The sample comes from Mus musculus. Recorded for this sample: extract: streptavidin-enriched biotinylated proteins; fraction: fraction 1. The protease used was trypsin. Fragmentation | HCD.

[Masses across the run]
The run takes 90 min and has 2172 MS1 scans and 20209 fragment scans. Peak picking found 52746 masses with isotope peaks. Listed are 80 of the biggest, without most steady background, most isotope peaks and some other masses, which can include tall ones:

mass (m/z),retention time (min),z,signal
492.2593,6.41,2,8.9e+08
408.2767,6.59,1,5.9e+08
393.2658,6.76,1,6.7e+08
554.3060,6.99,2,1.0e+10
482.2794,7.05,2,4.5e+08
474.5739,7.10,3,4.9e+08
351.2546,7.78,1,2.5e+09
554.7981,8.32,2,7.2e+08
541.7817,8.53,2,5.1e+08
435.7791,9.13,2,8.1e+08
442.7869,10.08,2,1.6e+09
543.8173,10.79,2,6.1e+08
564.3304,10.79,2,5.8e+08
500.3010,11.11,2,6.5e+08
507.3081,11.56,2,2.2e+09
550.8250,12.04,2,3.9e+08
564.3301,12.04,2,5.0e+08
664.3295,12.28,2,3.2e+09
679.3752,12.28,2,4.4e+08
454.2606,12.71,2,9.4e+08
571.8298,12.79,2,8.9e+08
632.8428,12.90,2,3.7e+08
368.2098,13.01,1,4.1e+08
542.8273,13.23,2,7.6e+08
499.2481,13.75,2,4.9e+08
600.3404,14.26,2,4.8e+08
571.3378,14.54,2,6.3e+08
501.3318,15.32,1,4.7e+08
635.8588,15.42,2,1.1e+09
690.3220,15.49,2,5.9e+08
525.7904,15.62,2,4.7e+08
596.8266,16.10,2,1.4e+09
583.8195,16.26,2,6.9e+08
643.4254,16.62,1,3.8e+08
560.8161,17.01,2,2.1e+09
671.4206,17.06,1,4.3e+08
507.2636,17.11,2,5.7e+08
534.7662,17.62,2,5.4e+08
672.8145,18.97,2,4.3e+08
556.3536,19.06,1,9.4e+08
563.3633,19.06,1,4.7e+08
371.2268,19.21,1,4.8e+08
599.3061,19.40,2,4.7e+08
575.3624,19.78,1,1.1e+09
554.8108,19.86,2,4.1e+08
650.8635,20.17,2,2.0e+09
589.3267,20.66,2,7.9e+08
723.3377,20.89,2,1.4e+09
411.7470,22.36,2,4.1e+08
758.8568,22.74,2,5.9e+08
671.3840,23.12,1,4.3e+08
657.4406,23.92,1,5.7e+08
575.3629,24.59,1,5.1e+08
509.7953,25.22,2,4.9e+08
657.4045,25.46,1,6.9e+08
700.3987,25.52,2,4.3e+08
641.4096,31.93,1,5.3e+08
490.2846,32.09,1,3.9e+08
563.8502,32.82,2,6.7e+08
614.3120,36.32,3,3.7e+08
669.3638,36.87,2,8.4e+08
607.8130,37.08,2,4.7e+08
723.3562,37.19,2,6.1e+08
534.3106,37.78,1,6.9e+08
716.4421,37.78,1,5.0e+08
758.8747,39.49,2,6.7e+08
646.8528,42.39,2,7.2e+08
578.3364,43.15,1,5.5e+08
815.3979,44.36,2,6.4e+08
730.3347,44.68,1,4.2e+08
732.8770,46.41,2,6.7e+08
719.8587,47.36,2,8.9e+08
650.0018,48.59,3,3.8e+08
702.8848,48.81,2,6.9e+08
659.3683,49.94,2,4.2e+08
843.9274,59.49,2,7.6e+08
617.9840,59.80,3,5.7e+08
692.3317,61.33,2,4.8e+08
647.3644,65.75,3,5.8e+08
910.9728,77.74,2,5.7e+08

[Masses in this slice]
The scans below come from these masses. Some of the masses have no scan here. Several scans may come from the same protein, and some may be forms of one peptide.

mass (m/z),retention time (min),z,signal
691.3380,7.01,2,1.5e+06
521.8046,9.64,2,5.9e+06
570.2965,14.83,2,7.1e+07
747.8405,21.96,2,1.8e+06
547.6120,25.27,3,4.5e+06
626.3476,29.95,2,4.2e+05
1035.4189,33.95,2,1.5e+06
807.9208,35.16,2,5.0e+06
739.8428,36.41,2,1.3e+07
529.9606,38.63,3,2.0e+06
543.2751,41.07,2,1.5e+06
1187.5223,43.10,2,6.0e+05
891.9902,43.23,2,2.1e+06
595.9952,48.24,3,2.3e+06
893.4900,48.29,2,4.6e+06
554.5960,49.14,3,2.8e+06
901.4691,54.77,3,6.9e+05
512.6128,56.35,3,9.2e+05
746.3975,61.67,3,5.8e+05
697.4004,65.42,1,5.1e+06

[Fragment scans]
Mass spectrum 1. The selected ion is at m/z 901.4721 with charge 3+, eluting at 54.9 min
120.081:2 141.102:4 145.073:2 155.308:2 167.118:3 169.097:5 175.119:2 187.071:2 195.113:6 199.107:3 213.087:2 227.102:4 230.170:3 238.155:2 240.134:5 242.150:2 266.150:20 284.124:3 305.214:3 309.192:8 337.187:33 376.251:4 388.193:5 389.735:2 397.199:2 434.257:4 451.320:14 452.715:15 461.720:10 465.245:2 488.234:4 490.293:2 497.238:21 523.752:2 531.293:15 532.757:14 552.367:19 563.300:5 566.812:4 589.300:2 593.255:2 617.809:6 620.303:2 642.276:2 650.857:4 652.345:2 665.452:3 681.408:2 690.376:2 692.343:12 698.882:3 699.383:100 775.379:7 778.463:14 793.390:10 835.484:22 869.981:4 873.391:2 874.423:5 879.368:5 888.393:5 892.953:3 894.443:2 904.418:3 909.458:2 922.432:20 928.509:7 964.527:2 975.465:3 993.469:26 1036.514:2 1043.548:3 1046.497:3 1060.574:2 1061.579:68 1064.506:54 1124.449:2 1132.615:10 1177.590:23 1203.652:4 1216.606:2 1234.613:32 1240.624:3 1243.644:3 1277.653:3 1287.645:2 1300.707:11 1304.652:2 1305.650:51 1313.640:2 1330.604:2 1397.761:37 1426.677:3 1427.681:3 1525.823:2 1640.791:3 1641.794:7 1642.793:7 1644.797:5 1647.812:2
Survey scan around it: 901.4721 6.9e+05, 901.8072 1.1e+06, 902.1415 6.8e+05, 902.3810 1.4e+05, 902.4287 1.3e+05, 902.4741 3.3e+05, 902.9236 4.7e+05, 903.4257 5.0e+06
Peak annotations: {"451.320": "y1+", "552.367": "y2+", "681.408": "y3+", "778.463": "y4+", "389.735": "y4++", "835.484": "y5+", "964.527": "y6+", "1061.579": "y7+", "531.293": "y7++", "1132.615": "y8+", "566.812": "y8++", "1203.652": "y9+", "1300.707": "y10+", "650.857": "y10++", "1397.761": "y11+", "699.383": "y11++", "1525.823": "y13+", "434.257": "b1+", "563.300": "b2+", "692.343": "b3+", "793.390": "b4+", "922.432": "b5+", "993.469": "b6+", "1064.506": "b7+", "1177.590": "b8+", "1234.613": "b9+", "1305.650": "b10+", "690.376": "y11-H2O++", "775.379": "b4-H2O+", "904.418": "b5-H2O+", "975.465": "b6-H2O+", "1046.497": "b7-H2O+", "1216.606": "b9-H2O+", "1287.645": "b10-H2O+", "894.443": "a5+", "1036.514": "a7+", "1277.653": "a10+", "141.102": "internal-AP-CO", "167.118": "internal-PP-CO", "169.097": "internal-AP", "187.071": "internal-EG", "195.113": "internal-PP", "199.107": "internal-PE-CO", "227.102": "internal-PE", "240.134": "internal-PAA", "242.150": "internal-AIG", "266.150": "internal-APP", "284.124": "internal-PEG", "337.187": "internal-APPA", "305.214": "cleaved tag"}
Putative peptide: [TMTpro]-EEETEAAIGAPPAAPEGPETK[TMTpro]
ID confidence: near certain
From: Transcription intermediary factor 1-beta (Trim28, Q62318)

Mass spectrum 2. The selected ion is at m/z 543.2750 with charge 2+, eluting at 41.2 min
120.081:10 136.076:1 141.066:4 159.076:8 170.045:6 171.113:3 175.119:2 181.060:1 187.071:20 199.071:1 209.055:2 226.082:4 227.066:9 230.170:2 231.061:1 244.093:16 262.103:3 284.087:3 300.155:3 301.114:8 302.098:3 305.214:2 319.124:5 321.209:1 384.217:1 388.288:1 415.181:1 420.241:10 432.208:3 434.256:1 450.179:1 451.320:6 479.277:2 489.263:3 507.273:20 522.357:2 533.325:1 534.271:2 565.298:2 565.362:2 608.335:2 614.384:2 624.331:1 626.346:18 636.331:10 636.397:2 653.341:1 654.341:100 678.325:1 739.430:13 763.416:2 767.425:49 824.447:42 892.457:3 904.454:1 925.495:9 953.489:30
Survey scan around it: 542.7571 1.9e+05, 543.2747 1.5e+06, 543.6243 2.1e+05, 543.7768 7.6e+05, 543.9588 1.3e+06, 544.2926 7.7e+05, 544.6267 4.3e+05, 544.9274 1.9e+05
Peak annotations: {"262.103": "y2+", "319.124": "y3+", "432.208": "y4+", "420.241": "b1+", "507.273": "b2+", "654.341": "b3+", "767.425": "b4+", "824.447": "b5+", "953.489": "b6+", "244.093": "y2-H2O+", "301.114": "y3-H2O+", "302.098": "y3-NH3+", "415.181": "y4-NH3+", "489.263": "b2-H2O+", "636.331": "b3-H2O+", "479.277": "a2+", "626.346": "a3+", "739.430": "a4+", "925.495": "a6+", "534.271": "parent-H2O++", "159.076": "internal-GE-CO", "171.113": "internal-IG", "187.071": "internal-GE", "300.155": "internal-IGE", "120.081": "immonium F", "305.214": "cleaved tag"}
Putative peptide: [TMTpro]-DSFIGEN
ID confidence: near certain
From: Kinesin-like protein KIF2A (Kif2a, P28740) (or a close relative)

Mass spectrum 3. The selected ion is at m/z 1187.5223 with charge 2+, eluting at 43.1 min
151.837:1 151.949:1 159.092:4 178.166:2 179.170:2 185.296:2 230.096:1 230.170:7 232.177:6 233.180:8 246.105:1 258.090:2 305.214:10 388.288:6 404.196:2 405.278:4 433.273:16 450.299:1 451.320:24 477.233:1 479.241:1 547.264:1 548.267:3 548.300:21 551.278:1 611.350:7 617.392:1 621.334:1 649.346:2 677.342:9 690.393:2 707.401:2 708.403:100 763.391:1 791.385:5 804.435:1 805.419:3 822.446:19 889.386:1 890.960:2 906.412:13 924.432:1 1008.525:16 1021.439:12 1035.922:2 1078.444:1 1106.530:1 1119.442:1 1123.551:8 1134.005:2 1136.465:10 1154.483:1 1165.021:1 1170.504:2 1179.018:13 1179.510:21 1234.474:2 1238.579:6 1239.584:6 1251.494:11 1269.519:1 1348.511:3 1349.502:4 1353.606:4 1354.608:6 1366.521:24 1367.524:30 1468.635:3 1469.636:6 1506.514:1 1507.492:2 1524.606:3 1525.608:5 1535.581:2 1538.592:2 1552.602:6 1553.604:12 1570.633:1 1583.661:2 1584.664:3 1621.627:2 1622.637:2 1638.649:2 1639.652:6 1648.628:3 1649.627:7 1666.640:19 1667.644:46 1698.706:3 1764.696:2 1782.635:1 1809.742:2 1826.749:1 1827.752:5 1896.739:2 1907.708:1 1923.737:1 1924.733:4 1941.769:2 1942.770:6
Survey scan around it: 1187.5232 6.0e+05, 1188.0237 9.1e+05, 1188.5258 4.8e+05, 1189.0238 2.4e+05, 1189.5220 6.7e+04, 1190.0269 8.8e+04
Peak annotations: {"451.320": "y1+", "611.350": "y2+", "708.403": "y3+", "822.446": "y4+", "1008.525": "y5+", "1123.551": "y6+", "1238.579": "y7+", "1353.606": "y8+", "1468.635": "y9+", "1583.661": "y10+", "1826.749": "y12+", "1941.769": "y13+", "433.273": "b1+", "548.300": "b2+", "677.342": "b3+", "791.385": "b4+", "906.412": "b5+", "1021.439": "b6+", "1136.465": "b7+", "1251.494": "b8+", "1366.521": "b9+", "1552.602": "b10+", "1666.640": "b11+", "1923.737": "b13+", "690.393": "y3-H2O+", "804.435": "y4-H2O+", "805.419": "y4-NH3+", "1106.530": "y6-NH3+", "1924.733": "y13-NH3+", "889.386": "b5-NH3+", "1119.442": "b7-NH3+", "1234.474": "b8-NH3+", "1348.511": "b9-H2O+", "1349.502": "b9-NH3+", "1535.581": "b10-NH3+", "1648.628": "b11-H2O+", "1649.627": "b11-NH3+", "405.278": "a1+", "649.346": "a3+", "763.391": "a4+", "1524.606": "a10+", "1638.649": "a11+", "1179.018": "parent-NH3++", "230.096": "internal-PC[Carbamidomethyl]-CO", "258.090": "internal-PC[Carbamidomethyl]", "159.092": "immonium W", "305.214": "cleaved tag", "1179.510": "parent-NH3++ isotope", "1239.584": "y7+ isotope", "1354.608": "y8+ isotope", "1367.524": "b9+ isotope", "1469.636": "y9+ isotope"}
Putative peptide: [TMTpro]-QDENDDDDDWNPC[Carbamidomethyl]K[TMTpro]
ID confidence: near certain
From: Importin subunit beta-1 (Kpnb1, P70168)

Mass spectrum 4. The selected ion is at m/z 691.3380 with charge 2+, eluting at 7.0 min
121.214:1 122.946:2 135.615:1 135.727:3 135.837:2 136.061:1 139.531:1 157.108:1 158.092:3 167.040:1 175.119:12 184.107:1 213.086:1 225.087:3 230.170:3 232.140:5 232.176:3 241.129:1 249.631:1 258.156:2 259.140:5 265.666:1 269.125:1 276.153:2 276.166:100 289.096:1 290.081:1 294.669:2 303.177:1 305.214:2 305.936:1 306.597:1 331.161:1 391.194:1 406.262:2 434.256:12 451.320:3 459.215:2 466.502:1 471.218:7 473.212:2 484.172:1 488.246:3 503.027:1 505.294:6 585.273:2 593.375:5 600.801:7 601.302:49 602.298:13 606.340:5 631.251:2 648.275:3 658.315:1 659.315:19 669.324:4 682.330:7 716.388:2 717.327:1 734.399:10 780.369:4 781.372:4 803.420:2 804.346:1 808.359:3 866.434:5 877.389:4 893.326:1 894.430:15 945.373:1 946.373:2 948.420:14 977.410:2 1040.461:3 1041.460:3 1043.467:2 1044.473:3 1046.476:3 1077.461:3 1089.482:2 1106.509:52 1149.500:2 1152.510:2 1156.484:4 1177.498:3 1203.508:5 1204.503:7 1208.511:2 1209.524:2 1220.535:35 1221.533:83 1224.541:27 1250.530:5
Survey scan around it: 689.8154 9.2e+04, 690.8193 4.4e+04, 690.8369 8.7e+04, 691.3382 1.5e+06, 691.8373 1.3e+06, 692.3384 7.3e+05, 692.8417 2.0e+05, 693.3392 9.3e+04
Peak annotations: {"175.119": "y1+", "276.166": "y2+", "391.194": "y3+", "488.246": "y4+", "648.275": "y5+", "877.389": "y7+", "948.420": "y8+", "434.256": "b1+", "505.294": "b2+", "606.340": "b3+", "734.399": "b4+", "894.430": "b5+", "1106.509": "b7+", "157.108": "y1-H2O+", "158.092": "y1-NH3+", "258.156": "y2-H2O+", "259.140": "y2-NH3+", "471.218": "y4-NH3+", "631.251": "y5-NH3+", "716.388": "b4-H2O+", "1089.482": "b7-NH3+", "406.262": "a1+", "866.434": "a5+", "682.330": "parent-H2O++", "213.086": "internal-PD", "289.096": "internal-QC[Carbamidomethyl]", "305.214": "cleaved tag"}
Putative peptide: [TMTpro]-EATQC[Carbamidomethyl]PDTR
ID confidence: near certain
From: Importin subunit beta-1 (Kpnb1, P70168)

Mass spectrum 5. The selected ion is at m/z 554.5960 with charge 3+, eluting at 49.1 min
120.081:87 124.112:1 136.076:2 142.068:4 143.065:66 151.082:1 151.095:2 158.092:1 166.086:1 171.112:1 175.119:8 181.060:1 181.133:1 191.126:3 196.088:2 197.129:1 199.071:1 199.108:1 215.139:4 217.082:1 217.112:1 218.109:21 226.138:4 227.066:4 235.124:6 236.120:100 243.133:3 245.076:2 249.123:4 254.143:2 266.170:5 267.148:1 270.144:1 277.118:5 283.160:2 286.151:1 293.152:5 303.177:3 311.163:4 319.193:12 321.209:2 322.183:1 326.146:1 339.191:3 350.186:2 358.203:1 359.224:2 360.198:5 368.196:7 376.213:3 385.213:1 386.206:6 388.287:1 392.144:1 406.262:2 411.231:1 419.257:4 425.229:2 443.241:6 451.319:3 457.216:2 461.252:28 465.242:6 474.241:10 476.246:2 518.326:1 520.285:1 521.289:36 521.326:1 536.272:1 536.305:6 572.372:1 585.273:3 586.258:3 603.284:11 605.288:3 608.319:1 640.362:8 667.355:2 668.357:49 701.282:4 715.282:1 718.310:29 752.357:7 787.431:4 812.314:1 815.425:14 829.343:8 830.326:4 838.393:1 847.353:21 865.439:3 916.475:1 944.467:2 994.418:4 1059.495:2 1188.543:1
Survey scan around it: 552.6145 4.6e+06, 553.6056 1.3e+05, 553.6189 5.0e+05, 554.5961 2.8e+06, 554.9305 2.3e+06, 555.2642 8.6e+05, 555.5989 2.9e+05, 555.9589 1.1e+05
Peak annotations: {"175.119": "y1+", "303.177": "y2+", "360.198": "y3+", "474.241": "y4+", "603.284": "y5+", "718.310": "y6+", "847.353": "y7+", "994.418": "y8+", "406.262": "b1+", "521.289": "b2+", "668.357": "b3+", "815.425": "b4+", "944.467": "b5+", "1059.495": "b6+", "1188.543": "b7+", "158.092": "y1-NH3+", "286.151": "y2-NH3+", "457.216": "y4-NH3+", "585.273": "y5-H2O+", "586.258": "y5-NH3+", "701.282": "y6-NH3+", "829.343": "y7-H2O+", "830.326": "y7-NH3+", "640.362": "a3+", "787.431": "a4+", "916.475": "a5+", "217.082": "internal-ED-CO", "227.066": "internal-ED-H2O", "245.076": "internal-ED", "249.123": "internal-FE-CO", "277.118": "internal-FE", "392.144": "internal-FED", "120.081": "immonium F"}
Putative peptide: [TMTpro]-TDFFEDENGQR
ID confidence: near certain
From: Fatty acid CoA ligase Acsl3 (Acsl3, Q9CZW4)

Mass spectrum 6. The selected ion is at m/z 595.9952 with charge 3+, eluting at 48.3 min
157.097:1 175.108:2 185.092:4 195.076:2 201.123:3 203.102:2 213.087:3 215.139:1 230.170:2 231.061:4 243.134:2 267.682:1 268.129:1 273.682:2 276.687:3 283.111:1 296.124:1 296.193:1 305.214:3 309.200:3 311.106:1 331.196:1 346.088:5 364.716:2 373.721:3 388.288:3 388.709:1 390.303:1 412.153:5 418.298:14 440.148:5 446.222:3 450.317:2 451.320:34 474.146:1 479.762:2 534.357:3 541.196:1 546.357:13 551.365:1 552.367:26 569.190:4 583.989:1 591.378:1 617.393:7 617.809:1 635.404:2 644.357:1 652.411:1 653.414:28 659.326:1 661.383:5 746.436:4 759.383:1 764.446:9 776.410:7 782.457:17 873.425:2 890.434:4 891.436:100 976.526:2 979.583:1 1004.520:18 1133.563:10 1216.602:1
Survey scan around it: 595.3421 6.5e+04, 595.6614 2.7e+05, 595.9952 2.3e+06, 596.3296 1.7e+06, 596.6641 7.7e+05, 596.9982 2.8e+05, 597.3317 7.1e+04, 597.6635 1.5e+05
Peak annotations: {"451.320": "y1+", "552.367": "y2+", "276.687": "y2++", "653.414": "y3+", "782.457": "y4+", "418.298": "b1+", "546.357": "b2+", "661.383": "b3+", "776.410": "b4+", "891.436": "b5+", "1004.520": "b6+", "1133.563": "b7+", "534.357": "y2-H2O+", "267.682": "y2-H2O++", "635.404": "y3-H2O+", "764.446": "y4-H2O+", "644.357": "b3-NH3+", "759.383": "b4-NH3+", "873.425": "b5-H2O+", "1216.602": "b8-H2O+", "390.303": "a1+", "976.526": "a6+", "175.108": "internal-TT-CO", "185.092": "internal-TT-H2O", "203.102": "internal-TT", "215.139": "internal-IE-CO", "231.061": "internal-DD", "243.134": "internal-IE", "346.088": "internal-DDD", "474.146": "internal-QDDD", "305.214": "cleaved tag"}
Putative peptide: [TMTpro]-LQDDDIETTK[TMTpro]
ID confidence: near certain
From: Nuclear pore complex protein Nup85 (Nup85, Q8R480)

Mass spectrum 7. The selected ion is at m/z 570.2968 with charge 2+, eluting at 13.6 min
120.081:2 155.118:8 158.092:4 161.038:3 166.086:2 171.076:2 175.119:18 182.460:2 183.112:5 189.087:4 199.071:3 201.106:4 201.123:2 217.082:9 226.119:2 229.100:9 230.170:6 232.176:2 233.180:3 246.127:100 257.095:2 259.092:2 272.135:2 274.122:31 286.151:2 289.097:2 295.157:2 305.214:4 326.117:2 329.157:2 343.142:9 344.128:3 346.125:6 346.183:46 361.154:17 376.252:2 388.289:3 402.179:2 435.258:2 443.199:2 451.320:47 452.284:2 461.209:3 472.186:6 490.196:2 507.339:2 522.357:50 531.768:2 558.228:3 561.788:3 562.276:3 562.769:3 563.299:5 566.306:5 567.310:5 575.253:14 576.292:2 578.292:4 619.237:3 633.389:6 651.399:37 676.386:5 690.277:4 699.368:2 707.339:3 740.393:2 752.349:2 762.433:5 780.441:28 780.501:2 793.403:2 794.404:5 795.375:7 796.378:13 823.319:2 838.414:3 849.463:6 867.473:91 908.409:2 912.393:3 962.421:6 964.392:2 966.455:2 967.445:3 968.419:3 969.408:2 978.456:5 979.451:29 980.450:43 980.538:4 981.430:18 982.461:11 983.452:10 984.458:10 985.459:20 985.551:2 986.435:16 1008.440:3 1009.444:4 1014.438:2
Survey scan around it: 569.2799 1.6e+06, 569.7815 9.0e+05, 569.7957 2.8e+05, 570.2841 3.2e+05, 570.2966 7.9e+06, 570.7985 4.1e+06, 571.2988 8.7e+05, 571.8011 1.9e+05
Peak annotations: none
Putative peptide: not identified

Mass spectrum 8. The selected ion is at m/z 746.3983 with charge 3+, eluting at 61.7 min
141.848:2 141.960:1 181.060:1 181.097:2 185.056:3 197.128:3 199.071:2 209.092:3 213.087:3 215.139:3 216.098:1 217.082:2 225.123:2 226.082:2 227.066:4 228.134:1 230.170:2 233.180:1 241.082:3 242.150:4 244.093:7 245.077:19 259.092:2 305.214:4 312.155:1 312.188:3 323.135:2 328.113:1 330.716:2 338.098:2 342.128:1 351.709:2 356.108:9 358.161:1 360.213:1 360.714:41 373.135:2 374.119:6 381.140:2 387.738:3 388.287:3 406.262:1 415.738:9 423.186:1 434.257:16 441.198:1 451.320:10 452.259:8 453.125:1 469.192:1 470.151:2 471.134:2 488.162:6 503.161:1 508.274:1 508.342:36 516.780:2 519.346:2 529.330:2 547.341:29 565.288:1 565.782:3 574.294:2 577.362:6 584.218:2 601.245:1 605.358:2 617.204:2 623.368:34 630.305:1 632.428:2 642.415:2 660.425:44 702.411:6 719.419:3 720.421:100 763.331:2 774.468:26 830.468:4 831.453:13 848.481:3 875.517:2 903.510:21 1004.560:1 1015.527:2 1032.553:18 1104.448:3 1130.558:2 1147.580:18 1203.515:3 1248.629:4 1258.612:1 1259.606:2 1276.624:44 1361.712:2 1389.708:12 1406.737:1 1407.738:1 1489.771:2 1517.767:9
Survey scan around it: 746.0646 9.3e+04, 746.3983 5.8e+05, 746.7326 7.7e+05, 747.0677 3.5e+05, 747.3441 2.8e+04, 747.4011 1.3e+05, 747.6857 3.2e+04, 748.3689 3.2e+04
Peak annotations: {"451.320": "y1+", "508.342": "y2+", "623.368": "y3+", "312.188": "y3++", "720.421": "y4+", "360.714": "y4++", "848.481": "y5+", "434.257": "b1+", "547.341": "b2+", "660.425": "b3+", "774.468": "b4+", "903.510": "b5+", "1032.553": "b6+", "1147.580": "b7+", "1276.624": "b8+", "1389.708": "b9+", "1517.767": "b10+", "605.358": "y3-H2O+", "702.411": "y4-H2O+", "831.453": "y5-NH3+", "529.330": "b2-H2O+", "642.415": "b3-H2O+", "1015.527": "b6-NH3+", "1130.558": "b7-NH3+", "1258.612": "b8-H2O+", "1259.606": "b8-NH3+", "406.262": "a1+", "519.346": "a2+", "632.428": "a3+", "875.517": "a5+", "1004.560": "a6+", "1248.629": "a8+", "1361.712": "a9+", "1489.771": "a10+", "213.087": "internal-PN[Deamidated]", "216.098": "internal-NE-CO", "217.082": "internal-ED-CO", "226.082": "internal-NE-H2O", "227.066": "internal-ED-H2O", "228.134": "internal-LN", "241.082": "internal-EE-H2O", "242.150": "internal-IQ", "244.093": "internal-NE", "245.077": "internal-ED", "259.092": "internal-EE", "356.108": "internal-EED-H2O", "358.161": "internal-DEI", "373.135": "internal-NEE", "374.119": "internal-EED", "488.162": "internal-NEED", "503.161": "internal-EEDE", "305.214": "cleaved tag"}
Putative peptide: [TMTpro]-EILNEEDEIQPN[Deamidated]GK[TMTpro]
ID confidence: near certain
From: Fatty acid CoA ligase Acsl3 (Acsl3, Q9CZW4)

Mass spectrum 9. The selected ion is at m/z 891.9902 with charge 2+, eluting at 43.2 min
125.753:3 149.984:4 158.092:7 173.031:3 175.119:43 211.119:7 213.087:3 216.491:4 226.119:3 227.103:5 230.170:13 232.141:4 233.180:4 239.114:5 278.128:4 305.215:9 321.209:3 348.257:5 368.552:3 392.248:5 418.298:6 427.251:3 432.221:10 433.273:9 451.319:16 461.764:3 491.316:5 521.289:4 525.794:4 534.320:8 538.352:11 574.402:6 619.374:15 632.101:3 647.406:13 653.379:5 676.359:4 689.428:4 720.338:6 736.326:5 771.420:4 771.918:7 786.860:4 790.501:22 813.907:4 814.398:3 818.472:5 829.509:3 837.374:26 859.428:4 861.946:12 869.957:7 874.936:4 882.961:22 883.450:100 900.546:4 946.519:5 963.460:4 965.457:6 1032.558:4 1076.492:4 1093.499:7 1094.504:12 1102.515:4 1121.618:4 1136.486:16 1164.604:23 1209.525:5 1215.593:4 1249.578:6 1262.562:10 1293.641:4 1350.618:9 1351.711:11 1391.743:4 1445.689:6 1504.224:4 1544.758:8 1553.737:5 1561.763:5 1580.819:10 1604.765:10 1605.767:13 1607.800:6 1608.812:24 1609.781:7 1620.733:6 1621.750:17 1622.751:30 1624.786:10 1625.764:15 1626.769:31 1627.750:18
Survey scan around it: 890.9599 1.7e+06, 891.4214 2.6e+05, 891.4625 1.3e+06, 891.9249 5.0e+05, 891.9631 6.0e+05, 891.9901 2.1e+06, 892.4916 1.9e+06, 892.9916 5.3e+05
Peak annotations: {"451.319": "y1+", "538.352": "y2+", "653.379": "y3+", "1164.604": "y8+", "1391.743": "y10+", "392.248": "b1+", "491.316": "b2+", "619.374": "b3+", "829.509": "b5+", "900.546": "b6+", "305.215": "cleaved tag"}
Putative peptide: [TMTpro]-SVQPLADDDSK[TMTpro]
ID confidence: very likely
From: Dual specificity calcium/calmodulin-dependent 3',5'-cyclic nucleotide phosphodiesterase 1B (Pde1b, Q01065)

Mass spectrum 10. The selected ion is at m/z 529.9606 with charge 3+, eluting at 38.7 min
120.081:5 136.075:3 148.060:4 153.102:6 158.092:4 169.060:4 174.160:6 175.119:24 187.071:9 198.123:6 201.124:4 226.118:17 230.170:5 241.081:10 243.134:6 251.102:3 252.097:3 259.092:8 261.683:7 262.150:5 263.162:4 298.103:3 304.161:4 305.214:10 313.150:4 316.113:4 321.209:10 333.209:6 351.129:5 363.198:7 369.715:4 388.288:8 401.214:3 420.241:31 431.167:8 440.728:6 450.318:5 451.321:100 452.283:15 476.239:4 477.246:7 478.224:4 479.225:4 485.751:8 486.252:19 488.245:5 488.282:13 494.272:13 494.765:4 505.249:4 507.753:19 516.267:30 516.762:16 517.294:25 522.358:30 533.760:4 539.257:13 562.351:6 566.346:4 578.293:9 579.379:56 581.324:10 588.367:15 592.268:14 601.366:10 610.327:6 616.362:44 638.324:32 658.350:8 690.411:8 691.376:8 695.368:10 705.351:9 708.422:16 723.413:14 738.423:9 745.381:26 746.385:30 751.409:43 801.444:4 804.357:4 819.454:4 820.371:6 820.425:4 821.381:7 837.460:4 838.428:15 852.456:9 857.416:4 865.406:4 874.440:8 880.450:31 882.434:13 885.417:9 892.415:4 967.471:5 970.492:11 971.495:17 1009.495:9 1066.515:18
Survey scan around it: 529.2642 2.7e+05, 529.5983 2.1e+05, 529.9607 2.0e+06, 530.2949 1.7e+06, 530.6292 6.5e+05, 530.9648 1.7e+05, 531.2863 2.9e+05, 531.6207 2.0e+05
Peak annotations: {"175.119": "y1+", "304.161": "y2+", "401.214": "y3+", "488.245": "y4+", "658.350": "y6+", "745.381": "y7+", "970.492": "y9+", "485.751": "y9++", "420.241": "b1+", "517.294": "b2+", "616.362": "b3+", "158.092": "y1-NH3+", "588.367": "a3+", "305.214": "cleaved tag", "486.252": "y9++ isotope", "746.385": "y7+ isotope", "971.495": "y9+ isotope"}
Putative peptide: [TMTpro]-DPVPQSGLSPER with an M+2 precursor
ID confidence: very likely
From: Probable proton-coupled zinc antiporter SLC30A3 (Slc30a3, P97441)

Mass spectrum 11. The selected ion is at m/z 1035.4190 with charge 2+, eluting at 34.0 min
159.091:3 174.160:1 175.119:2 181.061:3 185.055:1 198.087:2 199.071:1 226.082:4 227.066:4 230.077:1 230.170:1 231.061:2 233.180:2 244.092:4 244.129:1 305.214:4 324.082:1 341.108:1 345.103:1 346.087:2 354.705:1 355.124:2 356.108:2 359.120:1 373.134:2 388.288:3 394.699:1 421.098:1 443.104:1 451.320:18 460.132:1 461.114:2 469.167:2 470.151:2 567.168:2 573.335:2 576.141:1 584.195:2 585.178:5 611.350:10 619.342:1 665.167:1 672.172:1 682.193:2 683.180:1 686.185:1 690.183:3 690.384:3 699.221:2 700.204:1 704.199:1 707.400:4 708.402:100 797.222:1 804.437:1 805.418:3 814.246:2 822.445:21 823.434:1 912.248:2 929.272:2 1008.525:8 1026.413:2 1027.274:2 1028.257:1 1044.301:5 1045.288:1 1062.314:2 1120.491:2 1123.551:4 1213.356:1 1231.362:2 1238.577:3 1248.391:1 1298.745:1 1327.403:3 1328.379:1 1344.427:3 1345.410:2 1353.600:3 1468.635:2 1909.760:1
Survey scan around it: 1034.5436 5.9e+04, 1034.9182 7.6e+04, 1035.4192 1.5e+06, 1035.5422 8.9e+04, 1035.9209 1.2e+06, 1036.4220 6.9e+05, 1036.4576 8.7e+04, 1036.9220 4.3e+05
Against scan 3, the neutral mass is about 304.21 Da lighter. Recurring here: scan 3's y2+, y3+, y4+, y5+, y6+, y7+, y8+ and y9+. Moved by the same mass: scan 3's b2+ to 244.092, b3+ to 373.134, b9+ to 1062.314, b10+ to 1248.391.
Peak annotations: {"451.320": "y1+", "611.350": "y2+", "708.402": "y3+", "822.445": "y4+", "1008.525": "y5+", "1123.551": "y6+", "1238.577": "y7+", "1353.600": "y8+", "1468.635": "y9+", "244.092": "b2+", "373.134": "b3+", "1062.314": "b9+", "1248.391": "b10+", "804.437": "y4-H2O+", "805.418": "y4-NH3+", "226.082": "b2-H2O+", "227.066": "b2-NH3+", "355.124": "b3-H2O+", "356.108": "b3-NH3+", "469.167": "b4-H2O+", "470.151": "b4-NH3+", "584.195": "b5-H2O+", "585.178": "b5-NH3+", "699.221": "b6-H2O+", "700.204": "b6-NH3+", "814.246": "b7-H2O+", "929.272": "b8-H2O+", "1044.301": "b9-H2O+", "1045.288": "b9-NH3+", "1231.362": "b10-NH3+", "1344.427": "b11-H2O+", "1345.410": "b11-NH3+", "1026.413": "parent-H2O++", "230.077": "internal-ND", "231.061": "internal-DD", "341.108": "internal-DEN-H2O", "345.103": "internal-NDD", "346.087": "internal-DDD", "359.120": "internal-DEN", "460.132": "internal-NDDD", "461.114": "internal-DDDD", "159.091": "immonium W", "305.214": "cleaved tag"}
Putative peptide: QDENDDDDDWNPC[Carbamidomethyl]K[TMTpro]
ID confidence: near certain
From: Importin subunit beta-1 (Kpnb1, P70168)

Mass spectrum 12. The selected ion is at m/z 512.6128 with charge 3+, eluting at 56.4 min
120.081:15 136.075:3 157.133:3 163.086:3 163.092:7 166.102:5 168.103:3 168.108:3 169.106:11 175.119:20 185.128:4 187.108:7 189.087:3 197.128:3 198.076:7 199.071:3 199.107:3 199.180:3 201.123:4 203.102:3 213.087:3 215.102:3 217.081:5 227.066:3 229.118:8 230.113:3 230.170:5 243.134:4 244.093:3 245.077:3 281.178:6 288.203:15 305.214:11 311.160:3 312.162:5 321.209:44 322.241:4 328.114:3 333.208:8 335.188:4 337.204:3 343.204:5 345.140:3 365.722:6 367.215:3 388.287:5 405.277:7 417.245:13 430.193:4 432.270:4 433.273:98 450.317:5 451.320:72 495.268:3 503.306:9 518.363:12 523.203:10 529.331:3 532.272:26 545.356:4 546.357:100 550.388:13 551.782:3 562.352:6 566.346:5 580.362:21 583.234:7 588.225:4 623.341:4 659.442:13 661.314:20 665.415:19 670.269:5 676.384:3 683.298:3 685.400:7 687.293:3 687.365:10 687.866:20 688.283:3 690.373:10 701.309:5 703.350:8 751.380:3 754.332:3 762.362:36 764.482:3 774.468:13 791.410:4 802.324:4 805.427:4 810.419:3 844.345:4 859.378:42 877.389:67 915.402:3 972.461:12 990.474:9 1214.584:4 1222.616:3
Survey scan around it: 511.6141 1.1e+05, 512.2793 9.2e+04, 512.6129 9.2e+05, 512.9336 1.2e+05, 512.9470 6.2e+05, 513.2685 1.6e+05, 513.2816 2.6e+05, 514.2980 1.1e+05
Peak annotations: {"175.119": "y1+", "288.203": "y2+", "417.245": "y3+", "532.272": "y4+", "661.314": "y5+", "762.362": "y6+", "877.389": "y7+", "990.474": "y8+", "433.273": "b1+", "546.357": "b2+", "659.442": "b3+", "774.468": "b4+", "859.378": "y7-H2O+", "430.193": "y7-H2O++", "972.461": "y8-H2O+", "529.331": "b2-NH3+", "405.277": "a1+", "518.363": "a2+", "189.087": "internal-DT-CO", "199.071": "internal-DT-H2O", "201.123": "internal-LD-CO", "217.081": "internal-DT", "227.066": "internal-ED-H2O", "229.118": "internal-LD", "243.134": "internal-EL", "245.077": "internal-ED", "305.214": "cleaved tag"}
Putative peptide: [TMTpro]-QILDTEDELR
ID confidence: near certain
From: Dual specificity calcium/calmodulin-dependent 3',5'-cyclic nucleotide phosphodiesterase 1B (Pde1b, Q01065)

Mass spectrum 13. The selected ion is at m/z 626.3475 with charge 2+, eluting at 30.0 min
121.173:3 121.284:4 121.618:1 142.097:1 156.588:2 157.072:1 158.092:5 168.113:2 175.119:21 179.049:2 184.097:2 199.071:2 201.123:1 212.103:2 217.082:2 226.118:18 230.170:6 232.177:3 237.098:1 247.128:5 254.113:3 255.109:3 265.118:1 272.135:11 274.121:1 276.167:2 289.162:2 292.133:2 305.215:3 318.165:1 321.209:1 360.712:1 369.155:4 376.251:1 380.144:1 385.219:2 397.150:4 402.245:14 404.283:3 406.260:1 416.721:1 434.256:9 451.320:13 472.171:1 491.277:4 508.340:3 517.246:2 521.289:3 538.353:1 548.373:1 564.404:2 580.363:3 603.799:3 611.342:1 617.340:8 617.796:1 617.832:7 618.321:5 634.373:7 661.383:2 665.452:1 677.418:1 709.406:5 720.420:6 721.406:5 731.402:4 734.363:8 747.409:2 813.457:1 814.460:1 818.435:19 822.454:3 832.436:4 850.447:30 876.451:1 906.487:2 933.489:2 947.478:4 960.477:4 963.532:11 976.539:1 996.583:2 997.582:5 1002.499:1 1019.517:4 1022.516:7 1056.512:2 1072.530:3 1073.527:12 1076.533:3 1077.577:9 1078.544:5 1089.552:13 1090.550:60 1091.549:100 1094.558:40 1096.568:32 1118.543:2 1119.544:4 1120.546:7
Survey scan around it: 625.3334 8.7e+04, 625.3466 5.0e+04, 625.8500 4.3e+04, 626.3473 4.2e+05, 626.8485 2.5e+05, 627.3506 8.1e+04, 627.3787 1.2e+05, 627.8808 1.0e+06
Peak annotations: {"175.119": "y1+", "289.162": "y2+", "402.245": "y3+", "618.321": "y5+", "731.402": "y6+", "818.435": "y7+", "434.256": "b1+", "521.289": "b2+", "634.373": "b3+", "721.406": "b4+", "850.447": "b5+", "963.532": "b6+", "1077.577": "b7+", "158.092": "y1-NH3+", "272.135": "y2-NH3+", "385.219": "y3-NH3+", "832.436": "b5-H2O+", "406.260": "a1+", "822.454": "a5+", "617.340": "parent-H2O++", "617.832": "parent-NH3++", "305.215": "cleaved tag"}
Putative peptide: [TMTpro]-ESLSEINR
ID confidence: near certain
From: Rho family-interacting cell polarization regulator 2 (Ripor2, Q80U16)

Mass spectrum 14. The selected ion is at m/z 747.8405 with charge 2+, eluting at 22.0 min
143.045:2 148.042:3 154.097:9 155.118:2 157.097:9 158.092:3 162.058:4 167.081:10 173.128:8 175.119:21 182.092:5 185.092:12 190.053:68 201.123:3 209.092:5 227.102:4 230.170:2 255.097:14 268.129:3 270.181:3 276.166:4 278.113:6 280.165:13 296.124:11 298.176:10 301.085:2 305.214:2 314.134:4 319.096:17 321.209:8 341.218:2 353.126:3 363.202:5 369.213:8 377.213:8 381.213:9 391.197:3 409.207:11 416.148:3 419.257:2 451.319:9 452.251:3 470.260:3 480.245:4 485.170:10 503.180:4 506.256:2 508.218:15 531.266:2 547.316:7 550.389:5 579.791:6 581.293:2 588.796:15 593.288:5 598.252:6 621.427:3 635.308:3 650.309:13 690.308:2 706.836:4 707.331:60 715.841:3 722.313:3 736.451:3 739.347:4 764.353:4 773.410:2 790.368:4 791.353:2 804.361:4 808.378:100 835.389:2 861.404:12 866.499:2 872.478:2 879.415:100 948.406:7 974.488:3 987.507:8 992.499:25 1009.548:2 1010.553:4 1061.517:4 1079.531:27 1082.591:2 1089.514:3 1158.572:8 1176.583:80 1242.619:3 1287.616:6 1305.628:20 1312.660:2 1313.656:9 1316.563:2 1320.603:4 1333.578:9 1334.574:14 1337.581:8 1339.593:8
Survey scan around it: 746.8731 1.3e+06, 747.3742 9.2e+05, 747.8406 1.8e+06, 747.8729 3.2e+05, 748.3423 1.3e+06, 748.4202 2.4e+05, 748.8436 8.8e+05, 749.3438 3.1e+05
Peak annotations: {"175.119": "y1+", "276.166": "y2+", "377.213": "y3+", "506.256": "y4+", "593.288": "y5+", "650.309": "y6+", "707.331": "y7+", "808.378": "y8+", "879.415": "y9+", "992.499": "y10+", "1079.531": "y11+", "1176.583": "y12+", "588.796": "y12++", "1305.628": "y13+", "190.053": "b1+", "319.096": "b2+", "416.148": "b3+", "503.180": "b4+", "158.092": "y1-NH3+", "690.308": "y7-NH3+", "790.368": "y8-H2O+", "791.353": "y8-NH3+", "861.404": "y9-H2O+", "974.488": "y10-H2O+", "1061.517": "y11-H2O+", "531.266": "y11-H2O++", "1158.572": "y12-H2O+", "579.791": "y12-H2O++", "1287.616": "y13-H2O+", "255.097": "b2-CH4SO+", "301.085": "b2-H2O+", "485.170": "b4-H2O+", "598.252": "b5-H2O+", "162.058": "a1+", "715.841": "parent-CH4SO++", "157.097": "internal-PS-CO", "167.081": "internal-PS-H2O", "173.128": "internal-SL-CO", "185.092": "internal-PS", "201.123": "internal-SL", "209.092": "internal-EP-H2O", "227.102": "internal-EP", "280.165": "internal-PSL-H2O", "296.124": "internal-EPS-H2O", "298.176": "internal-PSL", "314.134": "internal-EPS", "369.213": "internal-PSLA", "470.260": "internal-PSLAT"}
Putative peptide: [Acetyl]-M[Oxidation]EPSLATGGSETTR
ID confidence: near certain
From: Probable proton-coupled zinc antiporter SLC30A3 (Slc30a3, P97441)

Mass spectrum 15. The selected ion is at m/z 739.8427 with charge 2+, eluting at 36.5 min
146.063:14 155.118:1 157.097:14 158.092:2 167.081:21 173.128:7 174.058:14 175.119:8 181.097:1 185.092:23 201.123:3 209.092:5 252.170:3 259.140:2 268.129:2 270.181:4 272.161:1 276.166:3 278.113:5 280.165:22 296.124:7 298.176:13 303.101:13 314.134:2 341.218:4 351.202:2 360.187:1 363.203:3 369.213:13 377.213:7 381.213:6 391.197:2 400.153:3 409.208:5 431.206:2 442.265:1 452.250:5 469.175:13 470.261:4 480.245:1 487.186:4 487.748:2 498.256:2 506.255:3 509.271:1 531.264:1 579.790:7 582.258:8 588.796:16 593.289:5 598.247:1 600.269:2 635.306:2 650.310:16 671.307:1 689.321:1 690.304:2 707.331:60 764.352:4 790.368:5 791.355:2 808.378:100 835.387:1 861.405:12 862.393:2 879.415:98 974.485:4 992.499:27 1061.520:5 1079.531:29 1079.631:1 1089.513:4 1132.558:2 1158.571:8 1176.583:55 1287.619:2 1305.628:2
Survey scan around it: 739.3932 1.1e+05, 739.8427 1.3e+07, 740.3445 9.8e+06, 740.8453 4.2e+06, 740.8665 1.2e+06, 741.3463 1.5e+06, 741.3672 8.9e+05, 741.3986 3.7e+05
Relative to scan 14, the neutral mass is about 16.00 Da lighter. Recurring here: scan 14's y7+, y8+, y9+, y10+, y11+, y12+, y12++ and y13+. Shifted by that mass: scan 14's b1+ to 174.058, b2+ to 303.101, b3+ to 400.153, b4+ to 487.186.
Peak annotations: {"175.119": "y1+", "276.166": "y2+", "377.213": "y3+", "506.255": "y4+", "593.289": "y5+", "650.310": "y6+", "707.331": "y7+", "808.378": "y8+", "879.415": "y9+", "992.499": "y10+", "1079.531": "y11+", "1176.583": "y12+", "588.796": "y12++", "1305.628": "y13+", "174.058": "b1+", "303.101": "b2+", "400.153": "b3+", "487.186": "b4+", "600.269": "b5+", "671.307": "b6+", "158.092": "y1-NH3+", "259.140": "y2-NH3+", "360.187": "y3-NH3+", "689.321": "y7-H2O+", "690.304": "y7-NH3+", "790.368": "y8-H2O+", "791.355": "y8-NH3+", "861.405": "y9-H2O+", "862.393": "y9-NH3+", "431.206": "y9-H2O++", "974.485": "y10-H2O+", "487.748": "y10-H2O++", "1061.520": "y11-H2O+", "531.264": "y11-H2O++", "1158.571": "y12-H2O+", "579.790": "y12-H2O++", "1287.619": "y13-H2O+", "469.175": "b4-H2O+", "582.258": "b5-H2O+", "146.063": "a1+", "157.097": "internal-PS-CO", "167.081": "internal-PS-H2O", "173.128": "internal-SL-CO", "185.092": "internal-PS", "201.123": "internal-SL", "272.161": "internal-SLA", "280.165": "internal-PSL-H2O", "296.124": "internal-EPS-H2O", "298.176": "internal-PSL", "314.134": "internal-EPS", "369.213": "internal-PSLA", "470.261": "internal-PSLAT"}
Putative peptide: [Acetyl]-MEPSLATGGSETTR
ID confidence: near certain
From: Probable proton-coupled zinc antiporter SLC30A3 (Slc30a3, P97441)

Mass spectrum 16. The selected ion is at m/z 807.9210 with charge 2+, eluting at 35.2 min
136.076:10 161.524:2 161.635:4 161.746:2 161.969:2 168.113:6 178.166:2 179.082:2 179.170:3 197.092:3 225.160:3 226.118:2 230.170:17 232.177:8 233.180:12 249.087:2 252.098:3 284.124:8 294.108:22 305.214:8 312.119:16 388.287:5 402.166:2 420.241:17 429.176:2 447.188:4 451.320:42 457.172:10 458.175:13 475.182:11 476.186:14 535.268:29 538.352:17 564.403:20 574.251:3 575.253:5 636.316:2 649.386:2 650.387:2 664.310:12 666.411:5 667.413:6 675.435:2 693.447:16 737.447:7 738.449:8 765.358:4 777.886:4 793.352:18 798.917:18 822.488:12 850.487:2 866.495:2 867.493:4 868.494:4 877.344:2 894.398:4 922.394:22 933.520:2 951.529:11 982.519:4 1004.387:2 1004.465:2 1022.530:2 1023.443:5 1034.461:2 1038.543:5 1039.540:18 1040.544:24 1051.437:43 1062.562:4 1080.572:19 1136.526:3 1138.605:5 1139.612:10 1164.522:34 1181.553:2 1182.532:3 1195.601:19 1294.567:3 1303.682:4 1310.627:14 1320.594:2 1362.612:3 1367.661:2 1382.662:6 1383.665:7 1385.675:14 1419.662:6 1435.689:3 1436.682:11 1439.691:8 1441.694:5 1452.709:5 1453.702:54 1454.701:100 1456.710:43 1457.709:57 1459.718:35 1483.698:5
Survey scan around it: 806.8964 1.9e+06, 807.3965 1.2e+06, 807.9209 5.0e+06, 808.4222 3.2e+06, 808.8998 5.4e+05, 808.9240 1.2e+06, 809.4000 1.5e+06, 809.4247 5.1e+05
Peak annotations: {"451.320": "y1+", "564.403": "y2+", "693.447": "y3+", "822.488": "y4+", "951.529": "y5+", "1080.572": "y6+", "1195.601": "y7+", "420.241": "b1+", "535.268": "b2+", "664.310": "b3+", "793.352": "b4+", "922.394": "b5+", "1051.437": "b6+", "1164.522": "b7+", "675.435": "y3-H2O+", "933.520": "y5-H2O+", "1062.562": "y6-H2O+", "636.316": "a3+", "765.358": "a4+", "894.398": "a5+", "1023.443": "a6+", "1136.526": "a7+", "798.917": "parent-H2O++", "305.214": "cleaved tag"}
Putative peptide: [TMTpro]-DDEEEELK[TMTpro]
ID confidence: near certain
From: Beta-catenin-like protein 1 (Ctnnbl1, Q9CWL8)

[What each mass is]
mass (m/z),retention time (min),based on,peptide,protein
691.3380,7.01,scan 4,[TMTpro]-EATQC[Carbamidomethyl]PDTR,Kpnb1
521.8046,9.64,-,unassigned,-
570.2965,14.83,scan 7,unassigned,-
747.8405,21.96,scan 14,[Acetyl]-M[Oxidation]EPSLATGGSETTR,Slc30a3
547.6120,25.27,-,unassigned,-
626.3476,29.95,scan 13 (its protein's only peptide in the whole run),[TMTpro]-ESLSEINR,Ripor2 (rests on one peptide)
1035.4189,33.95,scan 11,QDENDDDDDWNPC[Carbamidomethyl]K[TMTpro],Kpnb1
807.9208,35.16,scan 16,[TMTpro]-DDEEEELK[TMTpro],Ctnnbl1
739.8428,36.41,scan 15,[Acetyl]-MEPSLATGGSETTR,Slc30a3
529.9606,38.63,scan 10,[TMTpro]-DPVPQSGLSPER with an M+2 precursor,Slc30a3
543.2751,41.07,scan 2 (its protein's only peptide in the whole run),[TMTpro]-DSFIGEN,Kif2a (or a close relative) (rests on one peptide)
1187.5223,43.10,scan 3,[TMTpro]-QDENDDDDDWNPC[Carbamidomethyl]K[TMTpro],Kpnb1
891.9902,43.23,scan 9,[TMTpro]-SVQPLADDDSK[TMTpro],Pde1b
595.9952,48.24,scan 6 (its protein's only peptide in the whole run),[TMTpro]-LQDDDIETTK[TMTpro],Nup85 (rests on one peptide)
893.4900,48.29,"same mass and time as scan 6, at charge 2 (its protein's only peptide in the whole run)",[TMTpro]-LQDDDIETTK[TMTpro],Nup85 (rests on one peptide)
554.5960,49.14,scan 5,[TMTpro]-TDFFEDENGQR,Acsl3
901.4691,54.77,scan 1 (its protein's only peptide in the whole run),[TMTpro]-EEETEAAIGAPPAAPEGPETK[TMTpro],Trim28 (rests on one peptide)
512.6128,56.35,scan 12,[TMTpro]-QILDTEDELR,Pde1b
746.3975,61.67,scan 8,[TMTpro]-EILNEEDEIQPN[Deamidated]GK[TMTpro],Acsl3
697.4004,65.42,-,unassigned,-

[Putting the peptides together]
- Scans 3, 4 and 11: 2 peptides of Importin subunit beta-1 (Kpnb1, P70168). These scans cover residues 224-232 and 333-346 of its 876 residues.
- Scans 5 and 8: 2 peptides of Fatty acid CoA ligase Acsl3 (Acsl3, Q9CZW4). These scans cover residues 109-122 and 548-558 of its 720 residues.
- Scans 9 and 12: 2 peptides of Dual specificity calcium/calmodulin-dependent 3',5'-cyclic nucleotide phosphodiesterase 1B (Pde1b, Q01065). These scans cover residues 76-85 and 442-452 of its 535 residues.
- Scans 10, 14 and 15: 2 peptides of Probable proton-coupled zinc antiporter SLC30A3 (Slc30a3, P97441). These scans cover residues 1-14 and 58-69 of its 388 residues.